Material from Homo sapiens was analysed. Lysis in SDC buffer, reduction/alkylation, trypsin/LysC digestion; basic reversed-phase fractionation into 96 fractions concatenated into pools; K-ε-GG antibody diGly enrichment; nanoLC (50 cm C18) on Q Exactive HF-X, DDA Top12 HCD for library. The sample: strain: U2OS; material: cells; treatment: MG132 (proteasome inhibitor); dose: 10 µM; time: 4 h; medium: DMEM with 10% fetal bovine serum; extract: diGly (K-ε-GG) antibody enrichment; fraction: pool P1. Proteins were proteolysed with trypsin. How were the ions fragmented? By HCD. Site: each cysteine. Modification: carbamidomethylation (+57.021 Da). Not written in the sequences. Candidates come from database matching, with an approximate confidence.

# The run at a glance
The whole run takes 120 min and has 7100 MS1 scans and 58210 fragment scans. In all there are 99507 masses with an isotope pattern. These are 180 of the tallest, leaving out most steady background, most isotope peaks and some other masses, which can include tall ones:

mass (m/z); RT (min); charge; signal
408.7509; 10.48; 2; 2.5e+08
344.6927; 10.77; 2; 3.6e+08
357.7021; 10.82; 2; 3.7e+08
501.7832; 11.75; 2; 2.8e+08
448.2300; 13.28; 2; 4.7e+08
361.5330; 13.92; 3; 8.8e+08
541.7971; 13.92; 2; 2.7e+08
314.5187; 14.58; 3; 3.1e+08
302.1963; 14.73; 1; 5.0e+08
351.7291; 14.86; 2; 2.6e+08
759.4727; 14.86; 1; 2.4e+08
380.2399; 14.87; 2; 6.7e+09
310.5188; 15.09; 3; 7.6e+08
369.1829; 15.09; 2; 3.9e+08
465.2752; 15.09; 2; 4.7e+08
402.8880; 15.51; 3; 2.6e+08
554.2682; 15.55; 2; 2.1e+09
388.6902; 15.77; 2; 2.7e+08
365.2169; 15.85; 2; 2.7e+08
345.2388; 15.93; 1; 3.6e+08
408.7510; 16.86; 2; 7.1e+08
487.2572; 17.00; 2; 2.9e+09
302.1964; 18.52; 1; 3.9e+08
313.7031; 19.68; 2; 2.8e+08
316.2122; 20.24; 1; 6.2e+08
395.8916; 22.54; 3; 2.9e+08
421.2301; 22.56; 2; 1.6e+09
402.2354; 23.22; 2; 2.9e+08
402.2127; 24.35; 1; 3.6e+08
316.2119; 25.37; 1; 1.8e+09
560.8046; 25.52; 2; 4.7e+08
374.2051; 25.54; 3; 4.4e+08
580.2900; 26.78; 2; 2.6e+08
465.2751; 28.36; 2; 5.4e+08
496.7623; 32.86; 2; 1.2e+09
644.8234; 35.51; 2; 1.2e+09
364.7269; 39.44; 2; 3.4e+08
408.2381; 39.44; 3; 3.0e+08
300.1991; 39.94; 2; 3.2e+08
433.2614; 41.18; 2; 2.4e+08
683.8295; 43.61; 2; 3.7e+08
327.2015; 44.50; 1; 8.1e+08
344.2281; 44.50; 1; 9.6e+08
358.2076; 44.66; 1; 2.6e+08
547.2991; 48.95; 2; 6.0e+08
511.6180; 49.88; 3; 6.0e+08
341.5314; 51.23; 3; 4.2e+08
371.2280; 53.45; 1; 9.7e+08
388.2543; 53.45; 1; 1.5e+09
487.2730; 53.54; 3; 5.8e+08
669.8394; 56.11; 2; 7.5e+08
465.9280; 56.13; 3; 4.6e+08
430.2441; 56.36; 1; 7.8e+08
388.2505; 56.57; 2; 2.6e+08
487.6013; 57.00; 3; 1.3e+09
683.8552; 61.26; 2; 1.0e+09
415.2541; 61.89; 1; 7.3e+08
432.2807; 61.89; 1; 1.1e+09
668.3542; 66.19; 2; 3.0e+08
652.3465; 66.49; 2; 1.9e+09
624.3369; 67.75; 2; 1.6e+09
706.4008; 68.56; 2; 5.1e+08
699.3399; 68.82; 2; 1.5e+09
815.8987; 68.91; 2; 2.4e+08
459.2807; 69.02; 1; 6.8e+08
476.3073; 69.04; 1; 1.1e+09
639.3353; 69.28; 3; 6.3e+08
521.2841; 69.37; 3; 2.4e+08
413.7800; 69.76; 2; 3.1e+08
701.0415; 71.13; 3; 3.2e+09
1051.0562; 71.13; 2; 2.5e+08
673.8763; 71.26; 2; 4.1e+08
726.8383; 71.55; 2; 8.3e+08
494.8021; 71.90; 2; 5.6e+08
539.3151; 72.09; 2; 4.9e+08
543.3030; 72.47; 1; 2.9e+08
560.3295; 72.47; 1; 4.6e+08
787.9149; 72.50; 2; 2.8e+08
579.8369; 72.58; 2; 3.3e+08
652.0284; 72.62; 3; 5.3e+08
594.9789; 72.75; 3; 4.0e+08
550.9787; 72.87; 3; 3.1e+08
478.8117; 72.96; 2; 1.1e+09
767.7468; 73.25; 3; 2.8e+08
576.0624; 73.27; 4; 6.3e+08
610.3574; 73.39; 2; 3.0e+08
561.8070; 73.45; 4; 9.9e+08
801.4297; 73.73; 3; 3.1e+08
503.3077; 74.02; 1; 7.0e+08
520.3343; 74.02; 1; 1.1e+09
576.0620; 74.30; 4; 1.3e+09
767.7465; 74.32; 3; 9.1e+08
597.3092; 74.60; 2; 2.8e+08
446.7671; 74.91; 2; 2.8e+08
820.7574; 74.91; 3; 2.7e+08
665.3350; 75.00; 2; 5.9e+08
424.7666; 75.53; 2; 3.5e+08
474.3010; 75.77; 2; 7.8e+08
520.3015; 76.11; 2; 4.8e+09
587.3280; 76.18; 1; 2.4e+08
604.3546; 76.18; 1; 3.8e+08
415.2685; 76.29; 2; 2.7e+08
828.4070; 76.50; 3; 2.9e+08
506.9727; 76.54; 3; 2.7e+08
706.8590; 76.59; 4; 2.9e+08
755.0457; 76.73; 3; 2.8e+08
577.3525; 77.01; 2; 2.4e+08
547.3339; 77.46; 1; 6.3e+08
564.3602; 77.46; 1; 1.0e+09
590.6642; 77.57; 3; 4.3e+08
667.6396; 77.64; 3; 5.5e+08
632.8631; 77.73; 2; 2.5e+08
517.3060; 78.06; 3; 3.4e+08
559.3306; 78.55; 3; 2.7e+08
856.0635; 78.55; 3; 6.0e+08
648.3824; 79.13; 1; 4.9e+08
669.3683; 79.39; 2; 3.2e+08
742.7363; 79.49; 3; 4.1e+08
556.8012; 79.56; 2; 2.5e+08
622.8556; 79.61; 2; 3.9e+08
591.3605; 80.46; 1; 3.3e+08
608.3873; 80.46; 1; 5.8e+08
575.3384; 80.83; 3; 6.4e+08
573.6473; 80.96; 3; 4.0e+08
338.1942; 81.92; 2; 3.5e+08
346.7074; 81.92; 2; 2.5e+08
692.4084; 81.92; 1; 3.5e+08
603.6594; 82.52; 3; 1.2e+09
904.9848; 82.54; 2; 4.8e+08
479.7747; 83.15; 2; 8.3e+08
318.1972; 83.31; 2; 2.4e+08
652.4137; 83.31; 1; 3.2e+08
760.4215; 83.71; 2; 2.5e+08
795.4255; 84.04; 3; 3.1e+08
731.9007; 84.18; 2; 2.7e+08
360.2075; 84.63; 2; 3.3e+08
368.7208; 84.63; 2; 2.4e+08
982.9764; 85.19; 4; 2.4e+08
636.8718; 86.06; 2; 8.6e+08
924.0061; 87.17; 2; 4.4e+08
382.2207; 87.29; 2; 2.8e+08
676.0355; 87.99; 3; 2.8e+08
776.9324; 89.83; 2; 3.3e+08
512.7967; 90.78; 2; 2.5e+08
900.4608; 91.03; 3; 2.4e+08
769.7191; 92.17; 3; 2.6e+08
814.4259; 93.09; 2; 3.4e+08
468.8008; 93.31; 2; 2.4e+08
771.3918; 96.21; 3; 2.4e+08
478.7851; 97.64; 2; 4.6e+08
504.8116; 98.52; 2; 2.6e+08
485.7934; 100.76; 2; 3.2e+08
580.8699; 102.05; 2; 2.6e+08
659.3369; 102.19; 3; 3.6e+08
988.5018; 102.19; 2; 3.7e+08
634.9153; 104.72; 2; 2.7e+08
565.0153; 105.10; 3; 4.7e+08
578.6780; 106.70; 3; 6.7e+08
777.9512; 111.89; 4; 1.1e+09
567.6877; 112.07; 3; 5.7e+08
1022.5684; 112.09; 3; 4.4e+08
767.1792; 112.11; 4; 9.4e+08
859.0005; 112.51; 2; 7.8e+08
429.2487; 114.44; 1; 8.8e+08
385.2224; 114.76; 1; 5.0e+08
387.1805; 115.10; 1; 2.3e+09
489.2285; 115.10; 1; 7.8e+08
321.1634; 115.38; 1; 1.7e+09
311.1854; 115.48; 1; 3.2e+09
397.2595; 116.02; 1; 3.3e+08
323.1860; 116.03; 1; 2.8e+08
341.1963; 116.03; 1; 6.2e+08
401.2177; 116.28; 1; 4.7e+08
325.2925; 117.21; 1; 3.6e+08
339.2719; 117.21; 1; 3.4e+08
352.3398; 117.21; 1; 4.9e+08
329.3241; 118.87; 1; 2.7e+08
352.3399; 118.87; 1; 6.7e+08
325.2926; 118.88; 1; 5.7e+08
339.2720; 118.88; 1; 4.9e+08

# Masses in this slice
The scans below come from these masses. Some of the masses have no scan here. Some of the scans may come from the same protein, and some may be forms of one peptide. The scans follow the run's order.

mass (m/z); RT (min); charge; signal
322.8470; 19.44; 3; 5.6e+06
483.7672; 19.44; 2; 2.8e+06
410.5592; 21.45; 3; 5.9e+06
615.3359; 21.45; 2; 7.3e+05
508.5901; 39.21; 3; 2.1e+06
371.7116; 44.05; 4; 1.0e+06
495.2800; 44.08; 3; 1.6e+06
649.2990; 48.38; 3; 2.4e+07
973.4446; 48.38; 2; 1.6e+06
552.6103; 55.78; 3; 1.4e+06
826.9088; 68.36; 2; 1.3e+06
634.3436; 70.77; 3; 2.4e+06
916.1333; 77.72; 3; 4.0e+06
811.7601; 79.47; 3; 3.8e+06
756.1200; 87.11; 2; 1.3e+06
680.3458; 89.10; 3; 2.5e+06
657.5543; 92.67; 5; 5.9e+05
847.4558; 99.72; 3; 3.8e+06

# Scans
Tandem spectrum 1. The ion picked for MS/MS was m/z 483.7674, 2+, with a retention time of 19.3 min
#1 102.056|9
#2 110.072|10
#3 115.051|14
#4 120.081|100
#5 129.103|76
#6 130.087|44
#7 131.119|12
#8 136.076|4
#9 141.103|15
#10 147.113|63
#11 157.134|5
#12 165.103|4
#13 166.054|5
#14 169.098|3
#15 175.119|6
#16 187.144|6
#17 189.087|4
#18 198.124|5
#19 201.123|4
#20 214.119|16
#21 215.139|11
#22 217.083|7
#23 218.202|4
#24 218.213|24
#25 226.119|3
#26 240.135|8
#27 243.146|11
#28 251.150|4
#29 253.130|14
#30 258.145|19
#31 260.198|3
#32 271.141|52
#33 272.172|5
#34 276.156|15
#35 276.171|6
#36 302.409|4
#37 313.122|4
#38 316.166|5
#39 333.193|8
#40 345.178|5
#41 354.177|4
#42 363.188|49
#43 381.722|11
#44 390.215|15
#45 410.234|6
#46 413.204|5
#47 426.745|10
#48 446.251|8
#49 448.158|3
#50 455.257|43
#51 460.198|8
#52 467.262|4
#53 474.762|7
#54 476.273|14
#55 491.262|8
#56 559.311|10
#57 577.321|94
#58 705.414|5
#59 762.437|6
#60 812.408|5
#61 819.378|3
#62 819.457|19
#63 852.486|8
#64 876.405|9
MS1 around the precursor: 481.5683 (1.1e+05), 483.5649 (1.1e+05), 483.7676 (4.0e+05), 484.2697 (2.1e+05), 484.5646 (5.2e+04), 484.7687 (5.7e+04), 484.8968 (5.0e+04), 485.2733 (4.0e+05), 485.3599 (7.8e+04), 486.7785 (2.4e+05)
Peptide call: FK(+114.04)TLSEK
Confidence: almost certain, 99%
Other contenders: none in contention
Protein: DNA-dependent protein kinase catalytic subunit (PRKDC, P78527)
Interpreted peaks:
immonium F	120.081
y5	577.321
y1-H2O	129.103
y1	147.113
y3	363.188
y1-NH3	130.087
y2-H2O	258.145
y6	819.457
y2	276.156
b2	390.215
y4	476.273
TL internal	215.139
y5-H2O	559.311
immonium E	102.056
b3	491.262
SE internal	217.083
prec-H2O 2+	474.762
y6 2+	410.234
TL-CO internal	187.144
y3-H2O	345.178
LS internal	201.123
SE-CO internal	189.087

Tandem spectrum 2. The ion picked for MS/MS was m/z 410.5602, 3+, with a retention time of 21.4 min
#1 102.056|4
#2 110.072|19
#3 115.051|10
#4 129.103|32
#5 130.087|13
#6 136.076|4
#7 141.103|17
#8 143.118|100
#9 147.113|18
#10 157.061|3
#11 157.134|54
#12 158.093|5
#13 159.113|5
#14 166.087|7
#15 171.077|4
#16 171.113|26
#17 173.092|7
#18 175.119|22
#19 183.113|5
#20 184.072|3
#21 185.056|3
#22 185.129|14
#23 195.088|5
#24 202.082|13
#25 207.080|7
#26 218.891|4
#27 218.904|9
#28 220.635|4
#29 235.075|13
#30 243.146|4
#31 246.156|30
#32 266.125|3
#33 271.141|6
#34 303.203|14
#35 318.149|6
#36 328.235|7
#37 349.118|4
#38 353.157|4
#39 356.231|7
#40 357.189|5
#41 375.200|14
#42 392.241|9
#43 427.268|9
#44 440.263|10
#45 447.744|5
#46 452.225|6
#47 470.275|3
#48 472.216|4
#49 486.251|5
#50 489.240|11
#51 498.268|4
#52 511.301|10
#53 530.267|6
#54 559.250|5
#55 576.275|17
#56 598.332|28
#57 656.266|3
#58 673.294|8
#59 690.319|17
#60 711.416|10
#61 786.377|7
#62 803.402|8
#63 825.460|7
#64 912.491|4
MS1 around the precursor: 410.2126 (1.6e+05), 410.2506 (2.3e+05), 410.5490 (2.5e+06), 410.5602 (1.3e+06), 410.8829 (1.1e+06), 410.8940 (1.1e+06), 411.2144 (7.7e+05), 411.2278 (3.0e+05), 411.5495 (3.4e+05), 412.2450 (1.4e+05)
Peptide call: ALK(+114.04)LNSNEAR
Confidence: almost certain, 99%
Other contenders: none in contention
Protein: DNA-dependent protein kinase catalytic subunit (PRKDC, P78527)
Interpreted peaks:
a2	157.134
y2	246.156
y1	175.119
y6	690.319
y5	576.275
y3	375.200
b2	185.129
y4	489.240
b3	427.268
y6-NH3	673.294
y7	803.402
y7-NH3	786.377
y5-NH3	559.250
y1-NH3	158.093
y3-H2O	357.189
immonium E	102.056
y4-NH3	472.216
K(+114.04)LN internal	470.275
Looks chimeric with: AVM(+15.99)SNLSAHGVK, 3+, precursor 410.55. Ions: y1 147.113, b2 171.113, y3 303.203, b3 318.149, y4 440.263, y5 511.301, y6 598.332, y7 711.416, y8 825.460, y9 912.491

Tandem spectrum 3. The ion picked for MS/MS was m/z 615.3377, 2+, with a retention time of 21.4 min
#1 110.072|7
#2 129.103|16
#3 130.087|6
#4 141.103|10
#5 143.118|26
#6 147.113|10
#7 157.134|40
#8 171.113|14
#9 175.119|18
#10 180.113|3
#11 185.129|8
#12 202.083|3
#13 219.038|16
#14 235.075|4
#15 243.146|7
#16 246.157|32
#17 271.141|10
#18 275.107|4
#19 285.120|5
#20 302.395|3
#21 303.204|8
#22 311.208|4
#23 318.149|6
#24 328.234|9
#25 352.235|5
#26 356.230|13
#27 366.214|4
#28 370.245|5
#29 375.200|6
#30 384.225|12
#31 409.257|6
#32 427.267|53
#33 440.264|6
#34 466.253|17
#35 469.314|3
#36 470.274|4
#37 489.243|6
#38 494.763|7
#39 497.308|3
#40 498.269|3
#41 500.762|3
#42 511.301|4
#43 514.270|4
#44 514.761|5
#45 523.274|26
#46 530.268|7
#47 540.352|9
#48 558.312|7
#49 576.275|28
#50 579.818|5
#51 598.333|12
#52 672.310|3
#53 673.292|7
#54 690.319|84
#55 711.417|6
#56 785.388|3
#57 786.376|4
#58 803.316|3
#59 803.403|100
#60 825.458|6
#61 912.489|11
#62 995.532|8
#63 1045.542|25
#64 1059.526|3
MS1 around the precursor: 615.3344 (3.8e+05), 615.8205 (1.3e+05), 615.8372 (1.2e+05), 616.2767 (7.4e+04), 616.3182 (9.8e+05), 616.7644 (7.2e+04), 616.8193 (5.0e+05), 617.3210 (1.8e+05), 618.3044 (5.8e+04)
Same neutral mass as scan 2, in a different charge state and at about the same time. The peaks in common include that scan's b3, y1, y2, y3, y4, y5, y6 and y7.
Peptide call: ALK(+114.04)LNSNEAR
Confidence: highly likely, 90%
Other contenders: none in contention
Protein: DNA-dependent protein kinase catalytic subunit (PRKDC, P78527)
Interpreted peaks:
y7	803.403
y6	690.319
b3	427.267
a2	157.134
y2	246.157
y5	576.275
y8 2+	523.274
y8	1045.542
y1	175.119
LK(+114.04) internal	356.230
b4	540.352
LK(+114.04)-CO internal	328.234
b2	185.129
y6-NH3	673.292
b3-H2O	409.257
y3	375.200
y4	489.243
y8-NH3 2+	514.761
y9 2+	579.818
K(+114.04)LN internal	470.274
y8-H2O 2+	514.270
y7-NH3	786.376
y6-H2O	672.310
NS internal	202.083
y7-H2O	785.388
LK(+114.04)L internal	469.314
Looks chimeric with: AVM(+15.99)SNLSAHGVK, 2+, precursor 615.32. Ions: y1 147.113, b2 171.113, y3 303.204, b3 318.149, y4 440.264, y5 511.301, y6 598.333, y7 711.417, y8 825.458, y9 912.489, y10 1059.526

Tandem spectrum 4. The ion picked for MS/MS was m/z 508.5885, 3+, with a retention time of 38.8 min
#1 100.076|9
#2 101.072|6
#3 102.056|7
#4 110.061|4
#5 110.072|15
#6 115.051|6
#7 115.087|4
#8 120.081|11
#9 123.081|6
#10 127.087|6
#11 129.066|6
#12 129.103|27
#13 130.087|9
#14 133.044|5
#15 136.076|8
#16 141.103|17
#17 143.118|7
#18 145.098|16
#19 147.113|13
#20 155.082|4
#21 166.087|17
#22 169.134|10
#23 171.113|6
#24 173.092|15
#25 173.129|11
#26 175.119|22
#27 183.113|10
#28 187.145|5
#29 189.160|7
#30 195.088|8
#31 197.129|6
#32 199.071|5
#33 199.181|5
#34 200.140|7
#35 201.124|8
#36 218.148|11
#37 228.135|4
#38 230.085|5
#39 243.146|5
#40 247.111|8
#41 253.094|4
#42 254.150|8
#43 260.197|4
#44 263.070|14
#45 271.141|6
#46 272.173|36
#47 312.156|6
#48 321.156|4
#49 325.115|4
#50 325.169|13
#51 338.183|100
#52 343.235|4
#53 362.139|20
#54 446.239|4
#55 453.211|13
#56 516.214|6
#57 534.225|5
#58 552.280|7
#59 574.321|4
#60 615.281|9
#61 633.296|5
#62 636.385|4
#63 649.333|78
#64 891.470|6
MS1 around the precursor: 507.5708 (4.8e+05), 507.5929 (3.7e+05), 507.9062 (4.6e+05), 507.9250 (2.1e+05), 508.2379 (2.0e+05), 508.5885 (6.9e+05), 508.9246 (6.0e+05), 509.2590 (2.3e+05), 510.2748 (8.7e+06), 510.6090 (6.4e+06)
Peptide call: ATVM(+15.99)DVK(+114.04)PVDYR
Confidence: almost certain, 99%
Other contenders: none in contention
Protein: Replication protein A 70 kDa DNA-binding subunit (RPA1, P27694)
Interpreted peaks:
y2	338.183
y5	649.333
y1	175.119
VM(+15.99)D internal	362.139
a2	145.098
b2	173.092
M(+15.99)D internal	263.070
y3	453.211
y5 2+	325.169
TV-CO internal	173.129
PV-CO internal	169.134
TV-H2O internal	183.113
b6-H2O	615.281
VM(+15.99) internal	247.111
b3-H2O	254.150
TV internal	201.124
immonium Y	136.076
y4	552.280
y6	891.470
b5-H2O	516.214
PVD internal	312.156
PV internal	197.129
b5	534.225
b6	633.296
y2-NH3	321.156
b2-H2O	155.082
y6 2+	446.239

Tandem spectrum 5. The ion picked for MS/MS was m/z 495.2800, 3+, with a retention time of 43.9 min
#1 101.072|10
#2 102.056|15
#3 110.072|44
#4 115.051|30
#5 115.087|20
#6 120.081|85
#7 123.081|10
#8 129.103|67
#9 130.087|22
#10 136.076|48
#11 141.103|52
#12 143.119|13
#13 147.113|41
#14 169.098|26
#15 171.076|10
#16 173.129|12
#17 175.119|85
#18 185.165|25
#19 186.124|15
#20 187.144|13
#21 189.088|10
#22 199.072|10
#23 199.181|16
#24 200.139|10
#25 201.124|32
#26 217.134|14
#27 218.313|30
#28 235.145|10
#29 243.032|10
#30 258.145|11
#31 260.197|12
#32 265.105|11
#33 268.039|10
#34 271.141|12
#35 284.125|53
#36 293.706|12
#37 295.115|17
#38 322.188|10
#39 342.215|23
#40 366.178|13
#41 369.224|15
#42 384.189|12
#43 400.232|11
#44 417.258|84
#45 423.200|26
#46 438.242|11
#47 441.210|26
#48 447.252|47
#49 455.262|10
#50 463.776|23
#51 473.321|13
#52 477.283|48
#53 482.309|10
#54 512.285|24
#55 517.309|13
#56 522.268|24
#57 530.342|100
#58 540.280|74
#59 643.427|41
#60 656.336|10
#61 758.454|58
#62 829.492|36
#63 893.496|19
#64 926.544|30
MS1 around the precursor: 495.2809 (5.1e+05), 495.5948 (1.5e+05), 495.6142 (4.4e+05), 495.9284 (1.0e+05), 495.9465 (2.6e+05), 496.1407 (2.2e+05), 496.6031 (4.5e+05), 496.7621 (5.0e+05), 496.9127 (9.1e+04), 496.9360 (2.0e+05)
Peptide call: ESK(+114.04)VPADLLK(+114.04)R
Confidence: highly likely, 90%
Other contenders: none in contention
Protein: DNA-dependent protein kinase catalytic subunit (PRKDC, P78527)
Interpreted peaks:
y3	530.342
y1	175.119
y2	417.258
b4-H2O	540.280
y5	758.454
PAD internal	284.125
y4	643.427
y6	829.492
y7	926.544
b3-H2O	441.210
y7 2+	463.776
a1	102.056
y2-NH3	400.232
y7-NH3 2+	455.262
a2	189.088
b2-H2O	199.072

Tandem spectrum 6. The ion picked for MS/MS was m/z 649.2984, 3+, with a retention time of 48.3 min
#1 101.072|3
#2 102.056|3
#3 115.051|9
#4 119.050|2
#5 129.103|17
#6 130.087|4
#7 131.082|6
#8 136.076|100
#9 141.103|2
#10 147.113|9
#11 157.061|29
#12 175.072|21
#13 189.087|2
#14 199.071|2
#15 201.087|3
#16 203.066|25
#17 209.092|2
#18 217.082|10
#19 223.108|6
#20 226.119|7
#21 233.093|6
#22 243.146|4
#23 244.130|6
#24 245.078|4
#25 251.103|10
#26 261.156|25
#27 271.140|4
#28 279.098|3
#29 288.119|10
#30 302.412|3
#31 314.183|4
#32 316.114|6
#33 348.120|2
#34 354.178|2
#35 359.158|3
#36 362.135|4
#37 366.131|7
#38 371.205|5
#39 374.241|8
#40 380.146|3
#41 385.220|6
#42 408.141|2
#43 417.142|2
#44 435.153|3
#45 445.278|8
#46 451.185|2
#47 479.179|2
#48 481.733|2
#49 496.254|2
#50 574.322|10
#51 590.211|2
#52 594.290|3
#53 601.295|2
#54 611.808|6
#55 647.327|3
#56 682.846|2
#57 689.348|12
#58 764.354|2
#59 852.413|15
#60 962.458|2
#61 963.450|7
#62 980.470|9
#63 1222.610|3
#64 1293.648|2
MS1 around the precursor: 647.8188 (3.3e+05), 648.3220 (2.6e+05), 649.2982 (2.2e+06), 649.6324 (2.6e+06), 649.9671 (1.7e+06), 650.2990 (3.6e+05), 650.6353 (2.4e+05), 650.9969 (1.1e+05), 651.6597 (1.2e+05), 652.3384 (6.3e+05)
Peptide call: SDYSEAAK(+114.04)QYDEALNK
Confidence: almost certain, 99%
Other contenders: none in contention
Protein: DNA-dependent protein kinase catalytic subunit (PRKDC, P78527)
Interpreted peaks:
immonium Y	136.076
y2	261.156
b2	203.066
a2	175.072
y1-H2O	129.103
y7	852.413
y6	689.348
YS internal	251.103
SE internal	217.082
y5	574.322
SEA internal	288.119
y8	980.470
y1	147.113
y3	374.241
y4	445.278
b3	366.131
y8-NH3	963.450
y2-NH3	244.130
AAK(+114.04) internal	385.220
YS-H2O internal	233.093
y9 2+	611.808
DEA internal	316.114
y2 2+	131.082
YS-CO internal	223.108
K(+114.04)Q internal	371.205
AK(+114.04) internal	314.183
YSE-H2O internal	362.135
y1-NH3	130.087
DE internal	245.078
y2-H2O	243.146
DY internal	279.098
SEAA internal	359.158
y9	1222.610
y10 2+	647.327
immonium Q	101.072
immonium E	102.056
YSE internal	380.146
EA internal	201.087
b4-H2O	435.153
YDE internal	408.141
y8-H2O 2+	481.733
SE-CO internal	189.087
y8-H2O	962.458
SE-H2O internal	199.071
y11 2+	682.846
YDEA internal	479.179
y10	1293.648
b3-H2O	348.120
YSEA internal	451.185

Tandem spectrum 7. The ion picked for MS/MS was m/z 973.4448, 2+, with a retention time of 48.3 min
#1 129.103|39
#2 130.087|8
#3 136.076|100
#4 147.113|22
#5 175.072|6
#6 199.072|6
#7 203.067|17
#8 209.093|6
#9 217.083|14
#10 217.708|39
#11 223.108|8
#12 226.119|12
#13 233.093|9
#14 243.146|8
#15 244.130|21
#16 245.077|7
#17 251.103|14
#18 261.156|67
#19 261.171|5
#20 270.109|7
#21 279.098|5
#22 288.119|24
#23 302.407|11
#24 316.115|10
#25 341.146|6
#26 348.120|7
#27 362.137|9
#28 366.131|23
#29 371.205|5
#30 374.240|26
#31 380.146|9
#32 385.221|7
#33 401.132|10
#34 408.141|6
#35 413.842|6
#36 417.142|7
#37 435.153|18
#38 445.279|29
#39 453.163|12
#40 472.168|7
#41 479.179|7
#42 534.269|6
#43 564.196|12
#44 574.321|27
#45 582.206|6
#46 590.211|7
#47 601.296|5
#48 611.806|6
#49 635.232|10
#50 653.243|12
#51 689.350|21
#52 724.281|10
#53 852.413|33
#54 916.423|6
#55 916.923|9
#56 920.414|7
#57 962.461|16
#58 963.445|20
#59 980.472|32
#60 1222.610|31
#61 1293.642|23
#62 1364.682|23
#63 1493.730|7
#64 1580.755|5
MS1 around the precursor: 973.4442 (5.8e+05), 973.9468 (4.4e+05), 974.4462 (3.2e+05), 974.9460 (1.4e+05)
The same neutral mass as scan 6, in a different charge state and at about the same time. The peaks in common include that scan's y4, y5, y6, y7, y8, y9, y9 2+ and y10.
Peptide call: SDYSEAAK(+114.04)QYDEALNK
Confidence: almost certain, 99%
Other contenders: none in contention
Protein: DNA-dependent protein kinase catalytic subunit (PRKDC, P78527)
Interpreted peaks:
immonium Y	136.076
y2	261.156
y1-H2O	129.103
y7	852.413
y8	980.472
y9	1222.610
y4	445.279
y5	574.321
y3	374.240
SEA internal	288.119
y10	1293.642
b3	366.131
y11	1364.682
y1	147.113
y2-NH3	244.130
y6	689.350
y8-NH3	963.445
b4-H2O	435.153
b2	203.067
y8-H2O	962.461
YS internal	251.103
SE internal	217.083
b4	453.163
b5-H2O	564.196
b6	653.243
b7	724.281
b6-H2O	635.232
DEA internal	316.115
YSE internal	380.146
YS-H2O internal	233.093
YSE-H2O internal	362.137
y2-H2O	243.146
YS-CO internal	223.108
y1-NH3	130.087
b3-H2O	348.120
AAK(+114.04) internal	385.221
YDEA internal	479.179
y12	1493.730
SEA-H2O internal	270.109
DE internal	245.077
SE-H2O internal	199.072
a2	175.072
b5	582.206
YDE internal	408.141
K(+114.04)QY internal	534.269
y9 2+	611.806
K(+114.04)Q internal	371.205
DY internal	279.098
y13	1580.755

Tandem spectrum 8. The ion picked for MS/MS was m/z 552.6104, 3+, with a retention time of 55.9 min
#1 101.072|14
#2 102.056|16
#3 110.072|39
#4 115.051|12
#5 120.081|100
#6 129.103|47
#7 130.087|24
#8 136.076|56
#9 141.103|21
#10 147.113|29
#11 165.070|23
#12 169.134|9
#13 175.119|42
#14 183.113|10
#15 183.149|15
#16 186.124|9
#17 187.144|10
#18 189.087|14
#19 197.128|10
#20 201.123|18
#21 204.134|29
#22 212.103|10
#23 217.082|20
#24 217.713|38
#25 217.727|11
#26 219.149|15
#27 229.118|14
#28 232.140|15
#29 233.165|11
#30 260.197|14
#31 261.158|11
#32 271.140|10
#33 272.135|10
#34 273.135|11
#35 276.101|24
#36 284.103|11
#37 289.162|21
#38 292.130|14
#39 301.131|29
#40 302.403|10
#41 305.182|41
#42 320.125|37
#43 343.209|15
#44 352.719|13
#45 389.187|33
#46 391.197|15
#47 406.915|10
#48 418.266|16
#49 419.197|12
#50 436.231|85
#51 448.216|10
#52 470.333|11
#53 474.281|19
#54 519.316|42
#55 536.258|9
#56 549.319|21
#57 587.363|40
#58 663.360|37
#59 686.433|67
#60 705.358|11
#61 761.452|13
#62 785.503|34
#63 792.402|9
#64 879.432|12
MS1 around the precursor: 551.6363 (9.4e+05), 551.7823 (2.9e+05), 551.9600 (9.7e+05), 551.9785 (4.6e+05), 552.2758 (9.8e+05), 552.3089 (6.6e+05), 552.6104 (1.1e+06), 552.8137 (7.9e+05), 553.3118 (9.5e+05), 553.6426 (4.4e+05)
Peptide call: LDK(+114.04)YAASENIFNR as its M+1 isotope
Confidence: almost certain, 99%
Other contenders: none in contention
Protein: Serine/threonine-protein phosphatase 4 regulatory subunit 1 (PPP4R1, Q8TF05)
Interpreted peaks:
immonium F	120.081
y3	436.231
immonium Y	136.076
y1	175.119
y5	663.360
y2	289.162
y4	549.319
a2	201.123
immonium E	102.056
b2	229.118
y7	879.432
b5	705.358
y2-NH3	272.135
y6	792.402

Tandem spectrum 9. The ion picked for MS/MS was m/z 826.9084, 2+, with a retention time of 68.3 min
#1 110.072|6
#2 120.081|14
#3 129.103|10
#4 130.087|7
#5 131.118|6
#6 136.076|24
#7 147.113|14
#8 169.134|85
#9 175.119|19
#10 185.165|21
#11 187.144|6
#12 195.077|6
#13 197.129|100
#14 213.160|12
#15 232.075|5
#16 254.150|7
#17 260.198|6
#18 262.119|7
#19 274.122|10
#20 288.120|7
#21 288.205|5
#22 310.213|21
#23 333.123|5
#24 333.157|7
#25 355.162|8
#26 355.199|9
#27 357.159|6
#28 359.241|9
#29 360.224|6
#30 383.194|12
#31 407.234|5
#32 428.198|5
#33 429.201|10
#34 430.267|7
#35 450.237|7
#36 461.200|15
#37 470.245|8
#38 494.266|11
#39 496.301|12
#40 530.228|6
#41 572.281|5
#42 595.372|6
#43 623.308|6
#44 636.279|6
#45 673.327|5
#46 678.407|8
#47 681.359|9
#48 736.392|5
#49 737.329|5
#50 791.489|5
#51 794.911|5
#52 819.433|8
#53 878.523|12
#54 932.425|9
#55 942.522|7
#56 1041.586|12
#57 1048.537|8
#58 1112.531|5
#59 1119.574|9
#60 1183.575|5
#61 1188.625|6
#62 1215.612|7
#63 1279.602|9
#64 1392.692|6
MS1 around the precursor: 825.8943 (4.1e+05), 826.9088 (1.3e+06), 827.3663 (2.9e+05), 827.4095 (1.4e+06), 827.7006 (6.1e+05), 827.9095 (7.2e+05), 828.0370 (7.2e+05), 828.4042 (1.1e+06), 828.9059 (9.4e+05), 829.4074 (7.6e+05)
Peptide call: ETGLM(+15.99)YSIM(+15.99)VHALR
Confidence: almost certain, 99%
Other contenders: none in contention
Protein: DNA-dependent protein kinase catalytic subunit (PRKDC, P78527)
Interpreted peaks:
immonium Y	136.076
y1	175.119
y4	496.301
b4-H2O	383.194
y8-CH4SO	878.523
y9-CH4SO	1041.586
y3	359.241
y6-CH4SO	678.407
b3	288.120
y8	942.522
b5-H2O	530.228
immonium H	110.072
y10-CH4SO	1188.625
y5	595.372
y2	288.205
y7-CH4SO	791.489
prec-CH4SO 2+	794.911

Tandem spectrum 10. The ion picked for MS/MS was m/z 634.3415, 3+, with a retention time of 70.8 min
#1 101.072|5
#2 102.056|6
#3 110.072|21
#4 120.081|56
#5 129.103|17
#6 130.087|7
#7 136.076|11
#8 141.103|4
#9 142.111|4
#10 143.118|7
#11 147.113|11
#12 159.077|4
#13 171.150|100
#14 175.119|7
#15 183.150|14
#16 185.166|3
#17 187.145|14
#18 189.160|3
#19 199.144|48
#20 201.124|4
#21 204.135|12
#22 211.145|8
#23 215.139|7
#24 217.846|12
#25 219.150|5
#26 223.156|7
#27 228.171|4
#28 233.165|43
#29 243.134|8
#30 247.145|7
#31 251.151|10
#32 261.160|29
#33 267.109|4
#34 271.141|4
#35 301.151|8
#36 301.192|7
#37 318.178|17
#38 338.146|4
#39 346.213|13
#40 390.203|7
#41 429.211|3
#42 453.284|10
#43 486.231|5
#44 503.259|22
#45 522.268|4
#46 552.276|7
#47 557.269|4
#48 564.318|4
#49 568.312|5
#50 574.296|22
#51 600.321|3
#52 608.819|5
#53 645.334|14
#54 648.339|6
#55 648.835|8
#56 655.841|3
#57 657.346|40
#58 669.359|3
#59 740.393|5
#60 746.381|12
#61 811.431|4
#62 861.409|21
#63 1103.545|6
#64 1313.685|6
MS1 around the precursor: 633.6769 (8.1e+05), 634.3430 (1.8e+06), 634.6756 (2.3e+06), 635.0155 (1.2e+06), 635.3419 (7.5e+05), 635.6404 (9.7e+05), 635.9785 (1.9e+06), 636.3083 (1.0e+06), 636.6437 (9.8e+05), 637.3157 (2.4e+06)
Peptide call: VVFLEPLK(+114.04)DTAAGQNGK
Confidence: almost certain, 99%
Other contenders: none in contention
Protein: Amphoterin-induced protein 2 (AMIGO2, Q86SJ2)
Interpreted peaks:
a2	171.150
immonium F	120.081
b2	199.144
FL-CO internal	233.165
y12 2+	657.346
FL internal	261.160
y6	574.296
y5	503.259
y9	861.409
y1-H2O	129.103
y3	318.178
y7	645.334
PL-CO internal	183.150
b3	346.213
y2	204.135
y8	746.381
y1	147.113
PLK(+114.04) internal	453.284
y12-NH3 2+	648.835
y3-NH3	301.151
LE internal	243.134
PL internal	211.145
y10 2+	552.276
y1-NH3	130.087
VF internal	247.145
FLE internal	390.203
LE-CO internal	215.139
y12-H2O 2+	648.339
y12	1313.685
y10	1103.545
immonium E	102.056
VF-CO internal	219.150
PLK(+114.04)D internal	568.312
y5-NH3	486.231
PLK(+114.04)DTA internal	740.393
immonium Q	101.072
y11 2+	608.819
y6-NH3	557.269
PLK(+114.04)DT internal	669.359
y4-NH3	429.211

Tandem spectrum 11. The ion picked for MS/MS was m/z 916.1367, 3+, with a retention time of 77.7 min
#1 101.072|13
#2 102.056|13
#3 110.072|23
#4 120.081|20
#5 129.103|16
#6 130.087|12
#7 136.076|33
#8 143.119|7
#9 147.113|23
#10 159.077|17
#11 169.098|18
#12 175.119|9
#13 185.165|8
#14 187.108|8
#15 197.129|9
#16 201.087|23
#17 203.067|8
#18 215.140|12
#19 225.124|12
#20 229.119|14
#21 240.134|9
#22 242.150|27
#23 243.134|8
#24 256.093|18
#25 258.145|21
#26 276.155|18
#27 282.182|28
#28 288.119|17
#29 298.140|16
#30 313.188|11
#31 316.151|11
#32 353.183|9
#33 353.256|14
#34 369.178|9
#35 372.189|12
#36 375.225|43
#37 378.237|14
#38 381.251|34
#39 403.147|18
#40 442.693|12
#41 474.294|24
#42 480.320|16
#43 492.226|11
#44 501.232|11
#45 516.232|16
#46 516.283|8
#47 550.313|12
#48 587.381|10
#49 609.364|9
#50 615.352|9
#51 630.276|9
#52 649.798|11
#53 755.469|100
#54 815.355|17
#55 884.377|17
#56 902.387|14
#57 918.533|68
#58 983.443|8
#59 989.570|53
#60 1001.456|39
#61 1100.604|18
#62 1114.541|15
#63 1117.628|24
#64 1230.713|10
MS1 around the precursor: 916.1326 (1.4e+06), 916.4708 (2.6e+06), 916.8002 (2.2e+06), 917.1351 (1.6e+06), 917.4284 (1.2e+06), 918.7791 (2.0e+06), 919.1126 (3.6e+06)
Peptide call: K(+114.04)EEENASVIDSAELQAYPALVVEK
Confidence: almost certain, 99%
Other contenders: none in contention
Protein: DNA-dependent protein kinase catalytic subunit (PRKDC, P78527)
Interpreted peaks:
y7	755.469
y8	918.533
y9	989.570
y3	375.225
b8	1001.456
PALV internal	381.251
immonium Y	136.076
PAL internal	282.182
LQ internal	242.150
y4	474.294
y10	1117.628
y1	147.113
AE internal	201.087
y2-H2O	258.145
PA internal	169.098
DSAE internal	403.147
y2	276.155
y10-NH3	1100.604
AS internal	159.077
b7-H2O	884.377
b6	815.355
SAE internal	288.119
y1-H2O	129.103
IDS-H2O internal	298.140
PALVV internal	480.320
b9	1114.541
b7	902.387
y7 2+	378.237
ID internal	229.119
immonium Q	101.072
immonium E	102.056
b2	372.189
y1-NH3	130.087
y10-H2O 2+	550.313
EL-H2O internal	225.124
b7-H2O 2+	442.693
EL-CO internal	215.140
b8-H2O 2+	492.226
b3	501.232
b11-H2O 2+	649.798
LQA internal	313.188
IDS internal	316.151
y11	1230.713
y5	587.381
PALVVE internal	609.364
b4	630.276
EL internal	243.134
b8-H2O	983.443
DS internal	203.067
SV internal	187.108

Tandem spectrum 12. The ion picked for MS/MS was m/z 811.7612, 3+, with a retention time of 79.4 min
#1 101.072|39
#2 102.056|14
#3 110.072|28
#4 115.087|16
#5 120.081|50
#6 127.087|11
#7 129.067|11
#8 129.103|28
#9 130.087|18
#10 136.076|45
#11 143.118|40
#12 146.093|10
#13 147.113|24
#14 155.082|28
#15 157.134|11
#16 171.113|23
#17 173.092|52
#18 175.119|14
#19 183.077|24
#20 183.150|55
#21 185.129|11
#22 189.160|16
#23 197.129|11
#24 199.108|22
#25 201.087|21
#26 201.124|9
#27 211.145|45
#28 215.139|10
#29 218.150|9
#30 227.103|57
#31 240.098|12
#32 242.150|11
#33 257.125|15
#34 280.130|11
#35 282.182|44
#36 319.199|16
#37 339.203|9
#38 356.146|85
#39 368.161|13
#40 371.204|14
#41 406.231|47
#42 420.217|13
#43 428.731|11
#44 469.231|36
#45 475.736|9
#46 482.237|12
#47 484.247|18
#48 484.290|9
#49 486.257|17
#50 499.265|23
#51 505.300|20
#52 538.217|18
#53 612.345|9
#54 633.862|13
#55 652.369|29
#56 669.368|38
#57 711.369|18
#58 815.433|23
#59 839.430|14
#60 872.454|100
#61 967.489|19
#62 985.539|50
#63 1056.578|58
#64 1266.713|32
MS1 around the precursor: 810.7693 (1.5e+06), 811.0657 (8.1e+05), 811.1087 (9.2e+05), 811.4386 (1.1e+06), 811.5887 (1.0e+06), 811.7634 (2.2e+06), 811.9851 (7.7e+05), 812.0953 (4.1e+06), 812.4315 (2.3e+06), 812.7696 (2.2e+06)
Peptide call: EAPEELK(+114.04)QQPLALGYFVSTAK
Confidence: almost certain, 99%
Other contenders: none in contention
Protein: Mediator of RNA polymerase II transcription subunit 13-like (MED13L, Q71F56)
Interpreted peaks:
y8	872.454
PEE internal	356.146
y10	1056.578
PE internal	227.103
PL-CO internal	183.150
a2	173.092
immonium F	120.081
y9	985.539
y4	406.231
immonium Y	136.076
PL internal	211.145
PLA internal	282.182
LG-CO internal	143.118
immonium Q	101.072
PEEL internal	469.231
y12	1266.713
y6	652.369
y1-H2O	129.103
b2-H2O	183.077
y1	147.113
LG internal	171.113
y7	815.433
K(+114.04)QQ internal	499.265
PE-CO internal	199.108
b2	201.087
y5	505.300
PEELK(+114.04) internal	711.369
y1-NH3	130.087
b5-H2O	538.217
y3	319.199
QQ internal	257.125
a1	102.056
K(+114.04)Q internal	371.204
PEELK(+114.04)Q internal	839.430
y12 2+	633.862
GYF internal	368.161
ALG internal	242.150
LA-CO internal	157.134
LA internal	185.129
b3-H2O	280.130
y2	218.150
LK(+114.04)Q internal	484.290
LK(+114.04)QQ internal	612.345
y2-NH3	201.124
QPL internal	339.203

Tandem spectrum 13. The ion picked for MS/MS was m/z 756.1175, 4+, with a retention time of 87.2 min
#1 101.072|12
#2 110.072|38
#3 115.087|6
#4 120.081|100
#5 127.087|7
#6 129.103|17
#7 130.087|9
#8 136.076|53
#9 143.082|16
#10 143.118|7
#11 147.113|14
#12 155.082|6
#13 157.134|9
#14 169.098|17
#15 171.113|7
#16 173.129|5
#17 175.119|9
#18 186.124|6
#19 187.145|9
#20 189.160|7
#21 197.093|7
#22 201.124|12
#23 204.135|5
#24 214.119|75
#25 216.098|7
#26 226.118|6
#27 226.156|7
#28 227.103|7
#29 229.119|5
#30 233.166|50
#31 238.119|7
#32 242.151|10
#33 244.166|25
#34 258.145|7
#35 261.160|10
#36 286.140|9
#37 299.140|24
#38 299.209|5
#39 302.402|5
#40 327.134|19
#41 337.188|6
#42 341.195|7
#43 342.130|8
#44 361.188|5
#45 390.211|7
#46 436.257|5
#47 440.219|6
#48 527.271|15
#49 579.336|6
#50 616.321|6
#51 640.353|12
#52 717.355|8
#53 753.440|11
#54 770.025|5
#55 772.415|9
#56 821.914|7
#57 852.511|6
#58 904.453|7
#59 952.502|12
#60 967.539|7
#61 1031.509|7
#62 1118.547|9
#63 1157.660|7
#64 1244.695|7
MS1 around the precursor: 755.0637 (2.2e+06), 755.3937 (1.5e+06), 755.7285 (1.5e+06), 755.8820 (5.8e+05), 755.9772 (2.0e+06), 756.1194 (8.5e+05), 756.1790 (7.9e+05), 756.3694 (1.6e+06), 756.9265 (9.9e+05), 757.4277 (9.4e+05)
Peptide call: YYIQN(+0.98)GIQSFM(+15.99)QNYSSIDVLLHQSR
Confidence: about even, 55%
Other contenders: YYIQNGIQSFM(+15.99)QN(+0.98)YSSIDVLLHQSR [less likely, 25%]; YYIQNGIQSFM(+15.99)Q(+0.98)NYSSIDVLLHQSR [less likely, 5%]; something else [less likely, 15%]
Protein: DNA-dependent protein kinase catalytic subunit (PRKDC, P78527)
Interpreted peaks (best match):
immonium F	120.081
immonium Y	136.076
immonium H	110.072
a2	299.140
b2	327.134
y4	527.271
SI internal	201.124
y5	640.353
immonium Q	101.072
y6	753.440
IQ internal	242.151
N(+0.98)GI internal	286.140
y1	175.119
QS internal	216.098
y8	967.539
GI-CO internal	143.118
y3	390.211
y14-NH3 2+	821.914
GI internal	171.113
y7	852.511
b3	440.219
SI-CO internal	173.129
ID internal	229.119

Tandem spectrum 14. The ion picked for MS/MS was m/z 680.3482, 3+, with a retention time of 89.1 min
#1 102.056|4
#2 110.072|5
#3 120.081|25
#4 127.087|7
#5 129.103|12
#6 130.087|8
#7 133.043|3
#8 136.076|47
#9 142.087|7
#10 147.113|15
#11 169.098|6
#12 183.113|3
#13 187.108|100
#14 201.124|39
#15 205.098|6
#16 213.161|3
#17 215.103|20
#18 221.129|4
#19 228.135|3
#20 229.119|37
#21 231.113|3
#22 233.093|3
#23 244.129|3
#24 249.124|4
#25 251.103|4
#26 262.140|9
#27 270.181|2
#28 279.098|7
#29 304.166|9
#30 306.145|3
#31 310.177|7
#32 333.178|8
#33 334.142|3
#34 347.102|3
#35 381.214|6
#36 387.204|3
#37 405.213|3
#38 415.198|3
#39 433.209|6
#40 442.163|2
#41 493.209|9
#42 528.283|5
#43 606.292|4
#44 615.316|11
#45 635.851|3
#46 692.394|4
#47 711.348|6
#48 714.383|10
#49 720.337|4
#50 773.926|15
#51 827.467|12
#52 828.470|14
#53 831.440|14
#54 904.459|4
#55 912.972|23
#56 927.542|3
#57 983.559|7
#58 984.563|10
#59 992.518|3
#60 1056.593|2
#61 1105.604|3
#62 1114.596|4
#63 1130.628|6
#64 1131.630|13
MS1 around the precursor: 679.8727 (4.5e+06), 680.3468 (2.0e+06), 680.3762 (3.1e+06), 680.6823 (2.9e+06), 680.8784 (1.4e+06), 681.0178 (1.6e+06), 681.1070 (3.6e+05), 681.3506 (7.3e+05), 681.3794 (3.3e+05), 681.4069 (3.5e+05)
Peptide call: DVYDYLRPIALNLCADK
Confidence: almost certain, 99%
Other contenders: none in contention
Protein: Serine/threonine-protein phosphatase 4 regulatory subunit 1 (PPP4R1, Q8TF05)
Interpreted peaks:
a2	187.108
immonium Y	136.076
y15 2+	912.972
b2	215.103
y1	147.113
b13 2+	773.926
y14 2+	831.440
y1-H2O	129.103
y4	493.209
y2	262.140
y1-NH3	130.087
y3	333.178
YD internal	279.098
y12 2+	692.394
y10	1114.596
y6	720.337
y8	904.459
y5	606.292
YD-CO internal	251.103
y11 2+	635.851
LN internal	228.135
y2-H2O	244.129
CAD internal	347.102
immonium C(cam)	133.043
YDY internal	442.163
Looks chimeric with: VEFGVLVSFAYK, 2+, precursor 679.87. Ions: b2 229.119, y2 310.177, y3 381.214, b4 433.209, y4 528.283, y5 615.316, y6 714.383, y7 827.467, y9 983.559, y10 1130.628

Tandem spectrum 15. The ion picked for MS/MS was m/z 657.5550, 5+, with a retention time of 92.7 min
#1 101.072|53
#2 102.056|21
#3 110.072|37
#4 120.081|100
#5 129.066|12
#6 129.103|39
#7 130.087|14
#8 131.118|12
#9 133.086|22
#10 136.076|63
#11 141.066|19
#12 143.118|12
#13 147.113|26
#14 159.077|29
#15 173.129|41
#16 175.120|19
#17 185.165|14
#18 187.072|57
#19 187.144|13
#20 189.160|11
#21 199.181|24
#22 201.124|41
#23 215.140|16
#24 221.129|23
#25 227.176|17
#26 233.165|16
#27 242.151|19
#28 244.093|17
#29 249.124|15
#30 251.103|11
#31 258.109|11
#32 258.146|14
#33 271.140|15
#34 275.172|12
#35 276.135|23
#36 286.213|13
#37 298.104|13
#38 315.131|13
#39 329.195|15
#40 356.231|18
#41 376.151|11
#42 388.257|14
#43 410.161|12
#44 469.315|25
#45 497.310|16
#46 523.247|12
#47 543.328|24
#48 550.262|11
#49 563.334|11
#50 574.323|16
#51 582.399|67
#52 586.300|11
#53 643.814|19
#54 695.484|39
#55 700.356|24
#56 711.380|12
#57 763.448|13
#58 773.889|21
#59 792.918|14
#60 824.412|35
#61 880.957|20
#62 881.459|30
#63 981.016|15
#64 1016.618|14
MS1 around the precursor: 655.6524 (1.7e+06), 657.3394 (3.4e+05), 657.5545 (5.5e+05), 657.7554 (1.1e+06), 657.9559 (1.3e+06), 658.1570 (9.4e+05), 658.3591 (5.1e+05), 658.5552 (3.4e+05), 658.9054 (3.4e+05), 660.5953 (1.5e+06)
Peptide call: LK(+114.04)LLLQGEADQSLLTFIDK(+114.04)AM(+15.99)HGELQK
Confidence: highly likely, 90%
Other contenders: none in contention
Protein: DNA-dependent protein kinase catalytic subunit (PRKDC, P78527)
Interpreted peaks:
immonium F	120.081
b4	582.399
immonium Q	101.072
y1-H2O	129.103
b5	695.484
immonium H	110.072
y13 2+	824.412
y14 2+ isotope	881.459
y1	147.113
b3	469.315
y11 2+	700.356
immonium E	102.056
y12 2+	773.889
y14 2+	880.957
y10 2+	643.814
b2	356.231
y5	574.323
y16 2+	981.016
y3	388.257
y1-NH3	130.087
y2-NH3	258.146
QGE internal	315.131
y2	275.172
y6	711.380
GEA internal	258.109
y9 2+	586.300

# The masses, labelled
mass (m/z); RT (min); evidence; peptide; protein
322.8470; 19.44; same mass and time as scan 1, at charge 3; FK(+114.04)TLSEK; PRKDC
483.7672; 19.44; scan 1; FK(+114.04)TLSEK; PRKDC
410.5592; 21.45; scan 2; ALK(+114.04)LNSNEAR; PRKDC
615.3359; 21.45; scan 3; ALK(+114.04)LNSNEAR; PRKDC
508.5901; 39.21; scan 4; ATVM(+15.99)DVK(+114.04)PVDYR; RPA1
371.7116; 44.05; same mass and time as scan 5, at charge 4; ESK(+114.04)VPADLLK(+114.04)R; PRKDC
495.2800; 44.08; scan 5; ESK(+114.04)VPADLLK(+114.04)R; PRKDC
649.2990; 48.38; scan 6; SDYSEAAK(+114.04)QYDEALNK; PRKDC
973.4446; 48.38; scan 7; SDYSEAAK(+114.04)QYDEALNK; PRKDC
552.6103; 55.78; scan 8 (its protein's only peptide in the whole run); LDK(+114.04)YAASENIFNR as its M+1 isotope; PPP4R1 (rests on one peptide)
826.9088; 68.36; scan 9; ETGLM(+15.99)YSIM(+15.99)VHALR; PRKDC
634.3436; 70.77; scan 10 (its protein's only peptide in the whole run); VVFLEPLK(+114.04)DTAAGQNGK; AMIGO2 (rests on one peptide)
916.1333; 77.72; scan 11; K(+114.04)EEENASVIDSAELQAYPALVVEK; PRKDC
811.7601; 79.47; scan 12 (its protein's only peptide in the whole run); EAPEELK(+114.04)QQPLALGYFVSTAK; MED13L (rests on one peptide)
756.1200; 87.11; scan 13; YYIQN(+0.98)GIQSFM(+15.99)QNYSSIDVLLHQSR (uncertain); PRKDC
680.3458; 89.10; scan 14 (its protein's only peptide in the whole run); DVYDYLRPIALNLCADK; PPP4R1 (rests on one peptide)
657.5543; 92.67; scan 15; LK(+114.04)LLLQGEADQSLLTFIDK(+114.04)AM(+15.99)HGELQK; PRKDC
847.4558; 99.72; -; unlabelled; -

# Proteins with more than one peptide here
- Scans 1, 2, 3, 5, 6, 7, 9, 11, 13 and 15: 8 peptides of DNA-dependent protein kinase catalytic subunit (PRKDC, P78527). These scans cover residues 2823-2829, 2963-2978, 3049-3075, 3101-3125, 3426-3449, 3453-3462, 3875-3885 and 3976-3989 of its 4128 residues.
- Scans 8 and 14: 2 peptides of Serine/threonine-protein phosphatase 4 regulatory subunit 1 (PPP4R1, Q8TF05). These scans cover residues 51-63 and 777-793 of its 950 residues.